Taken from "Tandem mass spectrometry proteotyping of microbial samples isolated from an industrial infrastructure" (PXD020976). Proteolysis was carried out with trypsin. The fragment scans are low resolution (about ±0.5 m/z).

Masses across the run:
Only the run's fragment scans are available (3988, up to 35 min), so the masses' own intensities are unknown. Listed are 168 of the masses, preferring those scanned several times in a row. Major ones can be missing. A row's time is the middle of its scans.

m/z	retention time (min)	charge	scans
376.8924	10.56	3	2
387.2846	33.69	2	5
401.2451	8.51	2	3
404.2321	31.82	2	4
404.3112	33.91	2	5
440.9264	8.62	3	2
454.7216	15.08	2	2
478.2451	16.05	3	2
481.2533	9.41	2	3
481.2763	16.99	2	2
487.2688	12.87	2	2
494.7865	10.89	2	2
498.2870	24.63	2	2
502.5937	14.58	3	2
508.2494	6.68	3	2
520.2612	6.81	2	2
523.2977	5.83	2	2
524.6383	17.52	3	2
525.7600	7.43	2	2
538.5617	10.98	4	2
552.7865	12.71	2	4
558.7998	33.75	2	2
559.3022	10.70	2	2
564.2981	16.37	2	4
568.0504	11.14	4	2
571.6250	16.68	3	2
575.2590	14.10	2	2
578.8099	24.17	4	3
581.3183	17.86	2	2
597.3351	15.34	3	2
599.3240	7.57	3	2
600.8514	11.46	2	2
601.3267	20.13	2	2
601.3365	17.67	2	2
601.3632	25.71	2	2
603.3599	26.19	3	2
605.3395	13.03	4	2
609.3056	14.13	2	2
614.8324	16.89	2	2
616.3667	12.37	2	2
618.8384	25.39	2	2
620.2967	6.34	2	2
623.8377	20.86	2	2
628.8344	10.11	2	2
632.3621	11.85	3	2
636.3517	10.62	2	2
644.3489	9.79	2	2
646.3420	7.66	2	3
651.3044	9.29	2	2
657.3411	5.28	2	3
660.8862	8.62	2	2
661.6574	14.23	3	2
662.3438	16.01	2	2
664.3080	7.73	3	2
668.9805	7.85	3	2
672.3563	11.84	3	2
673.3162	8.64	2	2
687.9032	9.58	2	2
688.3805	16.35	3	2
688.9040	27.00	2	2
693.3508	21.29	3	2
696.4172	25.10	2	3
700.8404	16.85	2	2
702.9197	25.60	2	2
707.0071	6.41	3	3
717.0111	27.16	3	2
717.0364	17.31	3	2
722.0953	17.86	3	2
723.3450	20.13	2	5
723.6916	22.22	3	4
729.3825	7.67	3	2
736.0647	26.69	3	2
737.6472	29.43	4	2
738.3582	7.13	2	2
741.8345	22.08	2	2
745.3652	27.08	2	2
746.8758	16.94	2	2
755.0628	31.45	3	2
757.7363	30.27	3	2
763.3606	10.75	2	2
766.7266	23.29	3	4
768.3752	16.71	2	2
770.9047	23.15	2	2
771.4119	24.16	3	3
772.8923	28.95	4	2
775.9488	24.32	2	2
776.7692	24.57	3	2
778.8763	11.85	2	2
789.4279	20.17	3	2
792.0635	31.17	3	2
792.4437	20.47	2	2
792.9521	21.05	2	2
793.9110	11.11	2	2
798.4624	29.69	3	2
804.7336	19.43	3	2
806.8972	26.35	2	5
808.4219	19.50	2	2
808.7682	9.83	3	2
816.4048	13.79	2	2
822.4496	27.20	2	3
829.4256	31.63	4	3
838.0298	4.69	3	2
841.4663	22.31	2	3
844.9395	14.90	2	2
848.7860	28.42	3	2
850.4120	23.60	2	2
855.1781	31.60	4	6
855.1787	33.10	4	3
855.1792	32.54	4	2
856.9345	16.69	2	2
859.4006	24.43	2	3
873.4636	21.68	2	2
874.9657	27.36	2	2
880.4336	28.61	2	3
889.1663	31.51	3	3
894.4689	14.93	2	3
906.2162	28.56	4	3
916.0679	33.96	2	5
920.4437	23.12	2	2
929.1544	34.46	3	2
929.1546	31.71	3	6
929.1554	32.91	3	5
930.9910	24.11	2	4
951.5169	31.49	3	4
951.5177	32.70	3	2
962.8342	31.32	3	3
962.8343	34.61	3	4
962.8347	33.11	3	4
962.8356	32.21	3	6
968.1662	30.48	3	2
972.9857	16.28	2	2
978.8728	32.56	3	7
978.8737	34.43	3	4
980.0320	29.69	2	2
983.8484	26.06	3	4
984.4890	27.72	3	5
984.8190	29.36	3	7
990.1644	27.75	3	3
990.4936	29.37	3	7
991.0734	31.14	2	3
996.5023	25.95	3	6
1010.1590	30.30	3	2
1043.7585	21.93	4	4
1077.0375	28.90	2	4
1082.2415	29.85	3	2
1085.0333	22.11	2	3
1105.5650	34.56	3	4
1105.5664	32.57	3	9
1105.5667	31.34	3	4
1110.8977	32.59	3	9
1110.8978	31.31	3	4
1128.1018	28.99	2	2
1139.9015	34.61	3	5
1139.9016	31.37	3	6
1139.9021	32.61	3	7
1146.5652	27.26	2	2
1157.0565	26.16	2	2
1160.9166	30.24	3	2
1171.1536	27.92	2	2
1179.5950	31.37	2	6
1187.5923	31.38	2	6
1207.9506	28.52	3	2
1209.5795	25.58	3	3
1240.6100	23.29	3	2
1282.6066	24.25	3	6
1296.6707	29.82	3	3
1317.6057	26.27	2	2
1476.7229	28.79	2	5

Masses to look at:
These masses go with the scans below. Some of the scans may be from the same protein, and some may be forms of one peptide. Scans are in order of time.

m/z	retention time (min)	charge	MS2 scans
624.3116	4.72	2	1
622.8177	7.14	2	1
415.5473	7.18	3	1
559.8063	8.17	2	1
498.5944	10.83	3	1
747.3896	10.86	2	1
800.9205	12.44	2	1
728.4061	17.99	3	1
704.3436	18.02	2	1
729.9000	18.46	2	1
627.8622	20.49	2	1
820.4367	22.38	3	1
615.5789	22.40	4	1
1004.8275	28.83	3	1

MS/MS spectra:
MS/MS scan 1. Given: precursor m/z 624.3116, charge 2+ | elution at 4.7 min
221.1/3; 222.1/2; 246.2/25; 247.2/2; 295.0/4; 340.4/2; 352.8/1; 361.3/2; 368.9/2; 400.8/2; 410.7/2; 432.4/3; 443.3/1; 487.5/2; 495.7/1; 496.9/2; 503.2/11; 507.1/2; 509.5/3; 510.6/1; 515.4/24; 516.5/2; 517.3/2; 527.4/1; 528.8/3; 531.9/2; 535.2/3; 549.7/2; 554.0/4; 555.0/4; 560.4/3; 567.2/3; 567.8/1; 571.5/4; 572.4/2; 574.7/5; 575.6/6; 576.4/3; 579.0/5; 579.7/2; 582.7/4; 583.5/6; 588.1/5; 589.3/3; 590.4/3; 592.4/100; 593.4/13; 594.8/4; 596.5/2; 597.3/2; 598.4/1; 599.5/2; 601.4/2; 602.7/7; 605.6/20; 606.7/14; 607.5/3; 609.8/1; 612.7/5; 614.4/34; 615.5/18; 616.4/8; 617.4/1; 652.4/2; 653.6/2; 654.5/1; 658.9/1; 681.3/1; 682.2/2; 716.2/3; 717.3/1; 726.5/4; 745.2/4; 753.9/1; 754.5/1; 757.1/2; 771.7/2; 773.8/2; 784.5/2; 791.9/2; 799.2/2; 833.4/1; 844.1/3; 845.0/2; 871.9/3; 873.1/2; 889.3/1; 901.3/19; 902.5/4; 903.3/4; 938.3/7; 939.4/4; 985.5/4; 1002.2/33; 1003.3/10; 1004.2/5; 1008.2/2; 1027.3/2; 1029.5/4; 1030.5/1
Proposed peptide: AM[Oxidation]KGQNVAADAR
Confidence: almost certain, 99%
Other possibilities: nothing close
Marked peaks: 246.2: y2, 432.4: y4, 503.2: y5, 515.4: y10++ or b5-NH3, 716.2: y7, 717.3: y7 isotope, 901.3: y9, 902.5: y9 isotope, 985.5: b10-NH3, 1002.2: b10, 1003.3: b10 isotope, 1029.5: y10, 1030.5: y10 isotope

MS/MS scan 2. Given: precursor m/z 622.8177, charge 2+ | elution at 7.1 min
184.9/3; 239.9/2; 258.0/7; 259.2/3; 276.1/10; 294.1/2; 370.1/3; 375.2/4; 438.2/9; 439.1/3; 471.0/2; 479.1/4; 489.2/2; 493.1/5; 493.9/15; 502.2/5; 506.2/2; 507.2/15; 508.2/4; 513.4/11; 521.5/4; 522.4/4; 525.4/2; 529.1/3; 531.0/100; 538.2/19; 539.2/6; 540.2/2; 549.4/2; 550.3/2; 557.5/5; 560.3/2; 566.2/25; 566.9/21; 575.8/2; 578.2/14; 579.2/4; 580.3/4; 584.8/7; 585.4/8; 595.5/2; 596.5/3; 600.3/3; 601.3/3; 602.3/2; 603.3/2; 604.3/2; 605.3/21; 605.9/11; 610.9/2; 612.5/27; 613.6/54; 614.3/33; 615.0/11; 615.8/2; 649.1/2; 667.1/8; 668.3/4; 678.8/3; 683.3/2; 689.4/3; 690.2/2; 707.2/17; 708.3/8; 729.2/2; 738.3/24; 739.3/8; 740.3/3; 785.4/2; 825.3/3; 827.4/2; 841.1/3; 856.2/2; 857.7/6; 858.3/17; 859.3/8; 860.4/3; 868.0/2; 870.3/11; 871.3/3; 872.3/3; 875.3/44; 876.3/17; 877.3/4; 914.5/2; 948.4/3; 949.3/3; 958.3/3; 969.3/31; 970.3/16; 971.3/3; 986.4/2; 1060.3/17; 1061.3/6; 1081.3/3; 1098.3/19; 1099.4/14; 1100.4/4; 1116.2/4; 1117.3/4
Proposed peptide: LAGQHAEYVEK
Confidence: almost certain, 99%
Other possibilities: nothing close
Marked peaks: 184.9: b2, 258.0: y2-H2O, 276.1: y2, 370.1: b4, 375.2: y3, 438.2: y7++, 507.2: b5, 508.2: b5 isotope, 531.0: y9++, 538.2: y4, 539.2: y4 isotope, 560.3: b6-H2O, 566.2: y10++, 578.2: b6, 579.2: b6 isotope, 613.6: precursor-H2O++, 667.1: y5, 707.2: b7, 708.3: b7 isotope, 738.3: y6, 739.3: y6 isotope, 858.3: y7-NH3, 859.3: y7-NH3 isotope, 870.3: b8, 871.3: b8 isotope, 875.3: y7, 876.3: y7 isotope, 969.3: b9, 970.3: b9 isotope, 1060.3: y9, 1061.3: y9 isotope, 1081.3: b10-NH3, 1098.3: b10, 1099.4: b10 isotope

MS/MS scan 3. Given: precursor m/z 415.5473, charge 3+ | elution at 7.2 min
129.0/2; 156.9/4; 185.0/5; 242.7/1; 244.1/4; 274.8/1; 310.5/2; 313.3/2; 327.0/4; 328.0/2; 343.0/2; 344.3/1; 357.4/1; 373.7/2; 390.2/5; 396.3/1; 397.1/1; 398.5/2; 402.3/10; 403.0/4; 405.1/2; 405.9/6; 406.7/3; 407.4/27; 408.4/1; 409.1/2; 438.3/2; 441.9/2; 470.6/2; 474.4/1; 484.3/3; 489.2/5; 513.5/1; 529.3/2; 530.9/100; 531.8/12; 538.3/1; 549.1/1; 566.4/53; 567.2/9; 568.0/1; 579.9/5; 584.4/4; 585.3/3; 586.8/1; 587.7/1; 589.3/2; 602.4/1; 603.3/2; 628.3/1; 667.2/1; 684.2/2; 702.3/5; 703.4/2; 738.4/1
Same neutral mass as scan 2, in a different charge state and at about the same time. Recurring here: that scan's b2, y7++, y9++ and y10++.
Proposed peptide: LAGQHAEYVEK
Confidence: almost certain, 99%
Other possibilities: nothing close
Marked peaks: 129.0: y1-H2O, 185.0: b2, 438.3: y7++, 489.2: b5-H2O, 530.9: y9++, 566.4: y10++

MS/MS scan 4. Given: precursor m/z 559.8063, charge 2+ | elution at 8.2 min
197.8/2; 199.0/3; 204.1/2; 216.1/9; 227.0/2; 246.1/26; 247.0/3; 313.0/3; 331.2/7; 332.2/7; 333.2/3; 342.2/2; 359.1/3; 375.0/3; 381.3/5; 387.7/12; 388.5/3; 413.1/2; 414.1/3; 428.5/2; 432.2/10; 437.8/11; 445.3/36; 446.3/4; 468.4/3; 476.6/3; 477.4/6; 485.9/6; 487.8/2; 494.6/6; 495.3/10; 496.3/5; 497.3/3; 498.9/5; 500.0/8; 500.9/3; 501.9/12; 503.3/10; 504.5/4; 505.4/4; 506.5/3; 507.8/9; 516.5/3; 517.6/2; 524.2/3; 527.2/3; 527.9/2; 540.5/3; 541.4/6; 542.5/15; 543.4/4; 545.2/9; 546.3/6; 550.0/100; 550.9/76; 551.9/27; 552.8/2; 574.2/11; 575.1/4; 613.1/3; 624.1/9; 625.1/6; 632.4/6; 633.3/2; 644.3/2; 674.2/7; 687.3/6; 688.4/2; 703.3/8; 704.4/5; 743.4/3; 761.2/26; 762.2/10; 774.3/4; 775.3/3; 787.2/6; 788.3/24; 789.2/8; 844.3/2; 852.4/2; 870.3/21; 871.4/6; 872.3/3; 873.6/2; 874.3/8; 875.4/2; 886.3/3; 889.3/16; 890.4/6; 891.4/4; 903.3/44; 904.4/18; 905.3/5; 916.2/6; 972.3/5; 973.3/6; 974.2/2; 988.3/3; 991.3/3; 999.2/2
Proposed peptide: SKDTIELGQK
Confidence: almost certain, 99%
Other possibilities: nothing close
Marked peaks: 199.0: b2-NH3, 216.1: b2, 313.0: b3-H2O, 331.2: b3, 332.2: y3, 414.1: b4-H2O, 432.2: b4, 445.3: y4, 446.3: y4 isotope, 527.2: b5-H2O, 545.2: b5, 574.2: y5, 575.1: y5 isotope, 674.2: b6, 687.3: y6, 688.4: y6 isotope, 788.3: y7, 789.2: y7 isotope, 844.3: b8, 903.3: y8, 904.4: y8 isotope

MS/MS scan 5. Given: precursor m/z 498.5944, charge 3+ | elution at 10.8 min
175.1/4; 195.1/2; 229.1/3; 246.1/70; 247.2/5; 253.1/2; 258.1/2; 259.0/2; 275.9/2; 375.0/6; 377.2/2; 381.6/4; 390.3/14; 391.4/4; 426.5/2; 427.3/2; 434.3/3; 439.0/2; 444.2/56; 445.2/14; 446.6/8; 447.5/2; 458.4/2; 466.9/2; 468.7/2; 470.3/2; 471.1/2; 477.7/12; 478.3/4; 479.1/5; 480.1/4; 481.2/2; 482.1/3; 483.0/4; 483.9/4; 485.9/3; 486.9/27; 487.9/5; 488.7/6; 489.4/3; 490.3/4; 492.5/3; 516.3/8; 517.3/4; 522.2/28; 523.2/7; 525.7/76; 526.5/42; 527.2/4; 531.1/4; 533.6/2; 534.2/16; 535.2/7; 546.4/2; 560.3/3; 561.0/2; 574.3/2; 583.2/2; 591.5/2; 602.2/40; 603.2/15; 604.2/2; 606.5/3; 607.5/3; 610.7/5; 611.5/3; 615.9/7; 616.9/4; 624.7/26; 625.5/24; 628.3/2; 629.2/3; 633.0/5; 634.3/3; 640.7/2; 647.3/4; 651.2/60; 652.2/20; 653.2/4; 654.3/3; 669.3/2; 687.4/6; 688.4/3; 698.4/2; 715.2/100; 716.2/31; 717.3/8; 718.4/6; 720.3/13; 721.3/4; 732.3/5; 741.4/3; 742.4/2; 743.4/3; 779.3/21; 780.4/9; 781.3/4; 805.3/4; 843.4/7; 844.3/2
Proposed peptide: RATDSAIKEFEAR
Confidence: almost certain, 99%
Other possibilities: nothing close
Marked peaks: 175.1: y1, 246.1: y2, 390.3: y6++, 444.2: b4, 445.2: b4 isotope, 477.7: b9-H2O++, 486.9: b9++, 522.2: y4, 523.2: y4 isotope, 525.7: y9++, 531.1: b5, 602.2: b6, 603.2: b6 isotope, 624.7: b11++ or y11-H2O++, 651.2: y5, 652.2: y5 isotope, 715.2: b7, 716.2: b7 isotope, 779.3: y6, 780.4: y6 isotope, 843.4: b8, 844.3: b8 isotope

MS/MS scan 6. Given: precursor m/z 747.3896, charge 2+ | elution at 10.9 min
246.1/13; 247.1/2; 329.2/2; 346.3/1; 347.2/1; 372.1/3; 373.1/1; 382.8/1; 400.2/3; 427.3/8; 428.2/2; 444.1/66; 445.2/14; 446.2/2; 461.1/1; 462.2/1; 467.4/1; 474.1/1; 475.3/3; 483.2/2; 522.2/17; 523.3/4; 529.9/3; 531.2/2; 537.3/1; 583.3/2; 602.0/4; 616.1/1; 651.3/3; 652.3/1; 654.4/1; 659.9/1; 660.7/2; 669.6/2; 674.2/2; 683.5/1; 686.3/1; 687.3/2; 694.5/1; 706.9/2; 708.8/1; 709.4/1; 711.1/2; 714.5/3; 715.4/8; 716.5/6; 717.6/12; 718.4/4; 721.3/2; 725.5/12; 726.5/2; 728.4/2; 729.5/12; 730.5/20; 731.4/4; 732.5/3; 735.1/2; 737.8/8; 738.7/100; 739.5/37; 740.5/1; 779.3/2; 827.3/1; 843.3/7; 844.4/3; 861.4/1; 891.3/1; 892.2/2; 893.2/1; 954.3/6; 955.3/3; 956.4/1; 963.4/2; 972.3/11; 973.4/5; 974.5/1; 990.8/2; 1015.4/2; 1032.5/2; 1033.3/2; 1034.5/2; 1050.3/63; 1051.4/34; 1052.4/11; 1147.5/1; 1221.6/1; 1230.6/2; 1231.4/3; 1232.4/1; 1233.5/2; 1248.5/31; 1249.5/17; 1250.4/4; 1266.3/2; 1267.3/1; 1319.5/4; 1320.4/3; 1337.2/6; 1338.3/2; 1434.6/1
Same neutral mass as scan 5, at another charge and at about the same time. Shared peaks include scan 5's b4, b5, b6, b7, b8, y2, y4 and y5.
Proposed peptide: RATDSAIKEFEAR
Confidence: almost certain, 99%
Other possibilities: nothing close
Marked peaks: 246.1: y2, 427.3: b4-NH3, 428.2: b4-NH3 isotope, 444.1: b4, 445.2: b4 isotope, 522.2: y4, 523.3: y4 isotope, 531.2: b5, 602.0: b6, 651.3: y5, 652.3: y5 isotope, 715.4: b7, 738.7: precursor-H2O++, 843.3: b8, 844.4: b8 isotope, 892.2: y7, 893.2: y7 isotope, 954.3: b9-H2O, 972.3: b9, 973.4: b9 isotope, 1032.5: y9-H2O, 1050.3: y9, 1051.4: y9 isotope, 1231.4: b11-NH3, 1232.4: b11-NH3 isotope, 1248.5: b11, 1249.5: b11 isotope

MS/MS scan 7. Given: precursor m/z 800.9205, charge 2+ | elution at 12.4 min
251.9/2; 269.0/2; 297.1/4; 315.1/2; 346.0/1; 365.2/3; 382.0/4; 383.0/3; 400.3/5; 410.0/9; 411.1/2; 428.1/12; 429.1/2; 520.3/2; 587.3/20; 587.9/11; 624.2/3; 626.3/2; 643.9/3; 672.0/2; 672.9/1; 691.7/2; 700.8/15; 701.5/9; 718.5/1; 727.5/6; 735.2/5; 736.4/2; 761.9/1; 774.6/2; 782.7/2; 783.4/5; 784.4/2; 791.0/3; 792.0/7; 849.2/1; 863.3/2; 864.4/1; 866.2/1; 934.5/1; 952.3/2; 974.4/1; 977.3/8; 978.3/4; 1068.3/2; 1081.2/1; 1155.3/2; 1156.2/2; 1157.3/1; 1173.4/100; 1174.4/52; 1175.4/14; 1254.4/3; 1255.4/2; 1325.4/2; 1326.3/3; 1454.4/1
Proposed peptide: SIGGIPVNQSQSGTGAK
Confidence: almost certain, 99%
Other possibilities: nothing close
Marked peaks: 297.1: b4-H2O, 410.0: b5-H2O, 411.1: b5-H2O isotope, 428.1: b5, 429.1: b5 isotope, 587.3: y12++, 624.2: b7, 643.9: y13++, 700.8: y15++, 735.2: y8, 736.4: y8 isotope, 863.3: y9, 864.4: y9 isotope, 977.3: y10, 978.3: y10 isotope, 1155.3: y12-H2O, 1173.4: y12, 1174.4: y12 isotope

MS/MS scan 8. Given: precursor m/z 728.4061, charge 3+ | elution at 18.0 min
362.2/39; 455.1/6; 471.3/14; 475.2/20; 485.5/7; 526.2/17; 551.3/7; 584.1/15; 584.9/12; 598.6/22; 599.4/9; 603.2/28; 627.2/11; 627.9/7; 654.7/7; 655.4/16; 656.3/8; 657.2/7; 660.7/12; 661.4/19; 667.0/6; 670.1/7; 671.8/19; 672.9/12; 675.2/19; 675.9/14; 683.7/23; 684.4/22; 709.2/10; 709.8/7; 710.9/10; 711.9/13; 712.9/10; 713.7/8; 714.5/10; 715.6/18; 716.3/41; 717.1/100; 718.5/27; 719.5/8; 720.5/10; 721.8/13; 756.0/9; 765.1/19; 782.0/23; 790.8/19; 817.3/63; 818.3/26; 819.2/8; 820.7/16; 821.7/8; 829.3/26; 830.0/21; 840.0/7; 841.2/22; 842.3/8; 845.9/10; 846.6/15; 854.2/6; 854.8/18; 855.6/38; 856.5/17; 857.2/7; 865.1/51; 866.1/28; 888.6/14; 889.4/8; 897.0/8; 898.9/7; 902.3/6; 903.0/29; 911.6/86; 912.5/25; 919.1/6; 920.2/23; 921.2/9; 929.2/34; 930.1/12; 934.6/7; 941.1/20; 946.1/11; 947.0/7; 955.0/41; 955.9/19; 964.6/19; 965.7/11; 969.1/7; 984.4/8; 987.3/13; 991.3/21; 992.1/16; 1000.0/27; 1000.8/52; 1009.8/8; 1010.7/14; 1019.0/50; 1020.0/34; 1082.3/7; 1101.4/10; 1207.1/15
Proposed peptide: LAAAQAEGEKLNGLTLQLSQK
Confidence: almost certain, 99%
Other possibilities: nothing close
Marked peaks: 362.2: y3, 455.1: b5, 475.2: y4, 526.2: b6, 551.3: y10++, 603.2: y5, 627.2: b13++ or a7, 671.8: y12++, 683.7: b14++, 716.3: y6, 765.1: y14++, 790.8: b16++, 817.3: y7, 818.3: y7 isotope, 829.3: y15++, 841.2: b9, 842.3: b9 isotope, 854.8: b17++, 865.1: y16++, 911.6: b18++, 929.2: y17++, 955.0: b19++, 964.6: y18++, 987.3: y9, 1000.0: y19++, 1019.0: b20++, 1082.3: b11, 1101.4: y10

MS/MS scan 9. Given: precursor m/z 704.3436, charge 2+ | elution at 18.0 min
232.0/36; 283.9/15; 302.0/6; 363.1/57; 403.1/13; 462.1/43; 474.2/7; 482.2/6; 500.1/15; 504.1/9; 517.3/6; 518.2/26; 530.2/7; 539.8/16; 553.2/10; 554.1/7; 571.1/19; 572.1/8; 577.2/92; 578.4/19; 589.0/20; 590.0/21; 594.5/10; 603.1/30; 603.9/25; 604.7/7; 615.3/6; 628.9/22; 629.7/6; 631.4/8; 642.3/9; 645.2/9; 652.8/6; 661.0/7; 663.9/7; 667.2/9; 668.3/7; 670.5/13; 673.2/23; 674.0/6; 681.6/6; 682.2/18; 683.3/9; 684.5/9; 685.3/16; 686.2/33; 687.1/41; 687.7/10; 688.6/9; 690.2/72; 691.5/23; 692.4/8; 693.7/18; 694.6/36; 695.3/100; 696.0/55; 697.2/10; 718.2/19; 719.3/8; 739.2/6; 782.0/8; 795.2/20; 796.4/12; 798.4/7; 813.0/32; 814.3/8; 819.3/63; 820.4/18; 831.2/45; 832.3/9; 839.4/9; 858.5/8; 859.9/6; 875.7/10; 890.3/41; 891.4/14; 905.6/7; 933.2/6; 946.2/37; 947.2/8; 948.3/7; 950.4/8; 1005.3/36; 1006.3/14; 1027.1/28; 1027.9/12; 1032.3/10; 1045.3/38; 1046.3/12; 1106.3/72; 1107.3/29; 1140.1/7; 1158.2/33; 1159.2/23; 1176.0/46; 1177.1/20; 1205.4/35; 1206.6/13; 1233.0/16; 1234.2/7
Proposed peptide: TTVTDAEIDVMGR
Confidence: almost certain, 99%
Other possibilities: nothing close
Marked peaks: 232.0: y2, 283.9: b3-H2O, 302.0: b3, 363.1: y3, 403.1: b4, 462.1: y4, 500.1: b5-H2O, 518.2: b5, 571.1: b6-H2O, 572.1: b6-H2O isotope, 577.2: y5, 589.0: b6, 603.1: y11++, 673.2: y6-NH3, 690.2: y6, 695.3: precursor-H2O++, 718.2: b7, 719.3: b7 isotope, 819.3: y7, 820.4: y7 isotope, 831.2: b8, 832.3: b8 isotope, 890.3: y8, 891.4: y8 isotope, 946.2: b9, 947.2: b9 isotope, 1005.3: y9, 1006.3: y9 isotope, 1045.3: b10, 1046.3: b10 isotope, 1106.3: y10, 1107.3: y10 isotope, 1205.4: y11, 1206.6: y11 isotope

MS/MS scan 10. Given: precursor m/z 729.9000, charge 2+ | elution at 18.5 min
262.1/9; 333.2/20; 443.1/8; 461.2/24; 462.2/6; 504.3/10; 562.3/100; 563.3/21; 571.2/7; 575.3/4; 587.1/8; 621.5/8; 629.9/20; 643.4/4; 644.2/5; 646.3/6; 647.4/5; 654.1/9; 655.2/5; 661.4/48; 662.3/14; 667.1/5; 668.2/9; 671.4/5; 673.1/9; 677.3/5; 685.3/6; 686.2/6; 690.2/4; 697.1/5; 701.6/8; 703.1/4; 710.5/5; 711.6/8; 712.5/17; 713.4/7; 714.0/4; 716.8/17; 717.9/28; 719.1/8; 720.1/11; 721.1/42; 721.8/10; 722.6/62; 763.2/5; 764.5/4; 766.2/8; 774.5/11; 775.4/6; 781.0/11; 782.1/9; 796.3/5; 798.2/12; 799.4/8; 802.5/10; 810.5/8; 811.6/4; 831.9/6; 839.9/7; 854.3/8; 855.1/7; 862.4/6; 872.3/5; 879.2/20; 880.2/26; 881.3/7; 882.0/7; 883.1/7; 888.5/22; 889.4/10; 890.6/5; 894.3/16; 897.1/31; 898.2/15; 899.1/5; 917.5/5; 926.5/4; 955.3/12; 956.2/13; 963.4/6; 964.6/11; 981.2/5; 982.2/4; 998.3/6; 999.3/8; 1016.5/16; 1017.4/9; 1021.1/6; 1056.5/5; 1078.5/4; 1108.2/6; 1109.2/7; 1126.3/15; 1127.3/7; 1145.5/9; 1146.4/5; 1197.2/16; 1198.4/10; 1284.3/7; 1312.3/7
Proposed peptide: LSLEQNLVTQASR
Confidence: almost certain, 99%
Other possibilities: nothing close
Marked peaks: 262.1: y2, 333.2: y3, 461.2: y4, 462.2: y4 isotope, 562.3: y5, 563.3: y5 isotope, 571.2: b5, 629.9: y11++, 643.4: y6-H2O, 644.2: y6-NH3, 661.4: y6, 662.3: y6 isotope, 668.2: b6-NH3, 685.3: b6, 721.1: precursor-H2O++, 774.5: y7, 775.4: y7 isotope, 888.5: y8, 889.4: y8 isotope, 1016.5: y9, 1017.4: y9 isotope, 1145.5: y10, 1146.4: y10 isotope

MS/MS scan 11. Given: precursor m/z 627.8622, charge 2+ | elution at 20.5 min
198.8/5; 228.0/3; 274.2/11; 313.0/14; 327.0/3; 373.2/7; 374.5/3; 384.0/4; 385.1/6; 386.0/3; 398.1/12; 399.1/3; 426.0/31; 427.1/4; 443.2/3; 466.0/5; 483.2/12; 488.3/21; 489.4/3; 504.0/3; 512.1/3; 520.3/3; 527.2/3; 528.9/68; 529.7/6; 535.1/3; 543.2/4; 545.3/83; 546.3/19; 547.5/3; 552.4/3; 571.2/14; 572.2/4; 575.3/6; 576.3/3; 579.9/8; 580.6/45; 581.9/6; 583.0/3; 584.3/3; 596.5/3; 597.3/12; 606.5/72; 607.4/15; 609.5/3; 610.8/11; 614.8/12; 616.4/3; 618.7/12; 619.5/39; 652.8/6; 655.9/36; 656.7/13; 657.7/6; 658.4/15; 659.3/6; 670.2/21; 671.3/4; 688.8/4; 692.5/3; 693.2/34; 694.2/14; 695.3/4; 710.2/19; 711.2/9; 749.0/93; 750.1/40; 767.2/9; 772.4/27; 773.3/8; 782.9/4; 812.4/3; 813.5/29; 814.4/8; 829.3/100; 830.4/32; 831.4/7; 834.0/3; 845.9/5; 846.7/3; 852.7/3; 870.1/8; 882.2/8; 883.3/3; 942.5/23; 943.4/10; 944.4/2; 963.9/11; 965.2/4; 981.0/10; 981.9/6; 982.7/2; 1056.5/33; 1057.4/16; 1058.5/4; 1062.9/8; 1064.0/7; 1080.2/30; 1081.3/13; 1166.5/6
Proposed peptide: VVNLGNLGDVVR
Confidence: almost certain, 99%
Other possibilities: nothing close
Marked peaks: 274.2: y2, 313.0: b3, 373.2: y3, 398.1: a4, 426.0: b4, 427.1: b4 isotope, 483.2: b5, 488.3: y4, 489.4: y4 isotope, 527.2: y5-H2O, 528.9: y10++, 545.3: y5, 546.3: y5 isotope, 597.3: b6, 618.7: precursor-H2O++, 658.4: y6, 659.3: y6 isotope, 710.2: b7, 711.2: b7 isotope, 767.2: b8, 772.4: y7, 773.3: y7 isotope, 812.4: y8-NH3, 829.3: y8, 830.4: y8 isotope, 882.2: b9, 883.3: b9 isotope, 942.5: y9, 943.4: y9 isotope, 1056.5: y10, 1057.4: y10 isotope

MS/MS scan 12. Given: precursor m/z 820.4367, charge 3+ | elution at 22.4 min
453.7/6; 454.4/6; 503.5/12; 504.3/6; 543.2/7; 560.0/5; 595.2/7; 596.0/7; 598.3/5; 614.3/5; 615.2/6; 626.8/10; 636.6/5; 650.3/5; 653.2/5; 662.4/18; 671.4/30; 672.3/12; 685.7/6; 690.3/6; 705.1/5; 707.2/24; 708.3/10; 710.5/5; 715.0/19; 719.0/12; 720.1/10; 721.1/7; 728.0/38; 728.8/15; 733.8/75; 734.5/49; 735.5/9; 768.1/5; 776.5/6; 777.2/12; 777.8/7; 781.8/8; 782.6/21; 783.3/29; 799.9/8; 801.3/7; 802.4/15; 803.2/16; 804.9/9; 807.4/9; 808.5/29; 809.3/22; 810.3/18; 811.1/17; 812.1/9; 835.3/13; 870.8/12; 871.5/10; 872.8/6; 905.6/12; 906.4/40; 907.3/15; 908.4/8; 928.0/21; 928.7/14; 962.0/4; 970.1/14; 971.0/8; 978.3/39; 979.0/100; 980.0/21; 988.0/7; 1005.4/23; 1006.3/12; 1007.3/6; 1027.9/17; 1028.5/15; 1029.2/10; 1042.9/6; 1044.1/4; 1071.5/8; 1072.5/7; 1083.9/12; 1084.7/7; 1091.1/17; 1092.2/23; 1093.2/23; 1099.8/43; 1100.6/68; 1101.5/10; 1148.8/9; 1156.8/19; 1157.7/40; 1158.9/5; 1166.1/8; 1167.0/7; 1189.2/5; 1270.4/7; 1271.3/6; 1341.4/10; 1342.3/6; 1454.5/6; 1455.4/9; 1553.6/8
Proposed peptide: LFGSVTNHDIADALVAQGFKVEK
Confidence: almost certain, 99%
Other possibilities: nothing close
Marked peaks: 595.2: y11++, 626.8: b12-H2O++, 650.3: y5, 662.4: b13-H2O++, 671.4: b13++, 690.3: y6-NH3, 707.2: y6, 708.3: y6 isotope, 728.0: b14++, 733.8: y21+++, 802.4: y15++, 835.3: y7, 870.8: y16++, 905.6: b18++, 906.4: y8, 907.3: y8 isotope, 928.0: y17++, 978.3: y18++, 979.0: b19++, 1005.4: y9, 1006.3: y9 isotope, 1027.9: y19++, 1042.9: b20++, 1071.5: y20++, 1099.8: y21++, 1156.8: b22++, 1270.4: b12, 1271.3: b12 isotope, 1341.4: b13, 1342.3: b13 isotope, 1454.5: b14, 1553.6: b15

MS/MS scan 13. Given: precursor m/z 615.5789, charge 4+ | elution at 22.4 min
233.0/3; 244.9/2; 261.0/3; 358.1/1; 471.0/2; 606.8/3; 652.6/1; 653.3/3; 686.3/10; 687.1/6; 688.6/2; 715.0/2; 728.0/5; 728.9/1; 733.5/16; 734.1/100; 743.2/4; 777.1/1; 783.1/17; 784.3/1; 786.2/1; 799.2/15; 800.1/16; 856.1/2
Proposed peptide: LFGSVTNHDIADALVAQGFKVEK
Confidence: highly likely, 90%
Other possibilities: nothing close
Marked peaks: 233.0: a2, 261.0: b2, 688.6: y13++, 734.1: y21+++, 783.1: y22+++

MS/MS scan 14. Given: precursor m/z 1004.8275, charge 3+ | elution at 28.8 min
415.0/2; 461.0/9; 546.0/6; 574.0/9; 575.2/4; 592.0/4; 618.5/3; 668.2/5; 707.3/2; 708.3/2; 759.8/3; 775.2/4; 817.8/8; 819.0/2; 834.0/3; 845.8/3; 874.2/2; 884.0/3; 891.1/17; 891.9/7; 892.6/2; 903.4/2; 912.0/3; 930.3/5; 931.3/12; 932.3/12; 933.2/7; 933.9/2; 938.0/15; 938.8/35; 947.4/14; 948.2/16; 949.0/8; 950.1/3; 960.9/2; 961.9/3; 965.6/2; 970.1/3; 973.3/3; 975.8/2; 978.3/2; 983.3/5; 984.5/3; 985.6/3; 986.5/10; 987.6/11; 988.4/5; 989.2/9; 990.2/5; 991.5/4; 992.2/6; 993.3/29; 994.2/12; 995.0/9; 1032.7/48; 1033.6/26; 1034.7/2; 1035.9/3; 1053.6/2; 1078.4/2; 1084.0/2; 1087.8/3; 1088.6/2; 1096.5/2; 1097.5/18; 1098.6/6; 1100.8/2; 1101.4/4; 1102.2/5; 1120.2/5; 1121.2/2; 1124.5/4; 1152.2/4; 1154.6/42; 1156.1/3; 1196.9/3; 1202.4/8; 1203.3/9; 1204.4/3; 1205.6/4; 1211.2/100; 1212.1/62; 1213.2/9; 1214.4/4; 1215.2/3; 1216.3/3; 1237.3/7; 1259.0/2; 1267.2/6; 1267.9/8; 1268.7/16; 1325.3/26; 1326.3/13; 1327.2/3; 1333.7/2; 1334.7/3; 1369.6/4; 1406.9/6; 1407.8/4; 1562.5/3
Proposed peptide: EAYDINNEGLLFDALVDGEKVTC[Carbamidomethyl]VATR
Confidence: almost certain, 99%
Other possibilities: nothing close
Marked peaks: 461.0: b4-H2O, 707.3: y6, 817.8: y15++, 891.1: y16++, 931.3: b8-H2O, 938.0: b17-H2O++, 947.4: y17++ or b17++, 1032.7: y19++, 1097.5: y20++, 1154.6: y21++, 1202.4: y22-H2O++, 1211.2: y22++, 1267.9: y23++, 1333.7: b24++, 1334.7: y12, 1406.9: y25++

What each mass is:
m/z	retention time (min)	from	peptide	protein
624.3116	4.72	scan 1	AM[Oxidation]KGQNVAADAR	slt
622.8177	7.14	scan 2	LAGQHAEYVEK	C-type cytochrome (A0A7X2HRK2)
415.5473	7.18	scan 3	LAGQHAEYVEK	C-type cytochrome (A0A7X2HRK2)
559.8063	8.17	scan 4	SKDTIELGQK	C-type cytochrome (A0A7X2HRK2)
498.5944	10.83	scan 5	RATDSAIKEFEAR	rplI
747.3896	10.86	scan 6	RATDSAIKEFEAR	rplI
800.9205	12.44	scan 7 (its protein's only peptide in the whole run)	SIGGIPVNQSQSGTGAK	Outer membrane beta-barrel protein (A0A2P4RFZ5) (rests on one peptide)
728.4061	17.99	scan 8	LAAAQAEGEKLNGLTLQLSQK	rplI
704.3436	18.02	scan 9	TTVTDAEIDVMGR	slt
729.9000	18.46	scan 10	LSLEQNLVTQASR	slt
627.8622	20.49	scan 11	VVNLGNLGDVVR	rplI
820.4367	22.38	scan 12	LFGSVTNHDIADALVAQGFKVEK	rplI
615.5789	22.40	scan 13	LFGSVTNHDIADALVAQGFKVEK	rplI
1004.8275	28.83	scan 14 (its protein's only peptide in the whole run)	EAYDINNEGLLFDALVDGEKVTC[Carbamidomethyl]VATR	DUF1488 domain-containing protein (A0A2N4TLG7) (rests on one peptide)

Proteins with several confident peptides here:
- Scans 1, 9 and 10: 3 peptides of Lytic transglycosylase domain-containing protein (slt, A0A2P4RGC6, Ralstonia pickettii). These scans cover residues 163-174, 211-223 and 392-404 of its 650 residues.
- Scans 2, 3 and 4: 2 peptides of C-type cytochrome (GJQ57_21805, A0A7X2HRK2, Ralstonia pickettii). These scans cover residues 71-81 and 129-138 of its 219 residues.
- Scans 5, 6, 8, 11, 12 and 13: 4 peptides of Large ribosomal subunit protein bL9 (rplI, B2UAG7, Ralstonia pickettii). These scans cover residues 9-20, 38-50, 62-82 and 89-111 of its 150 residues.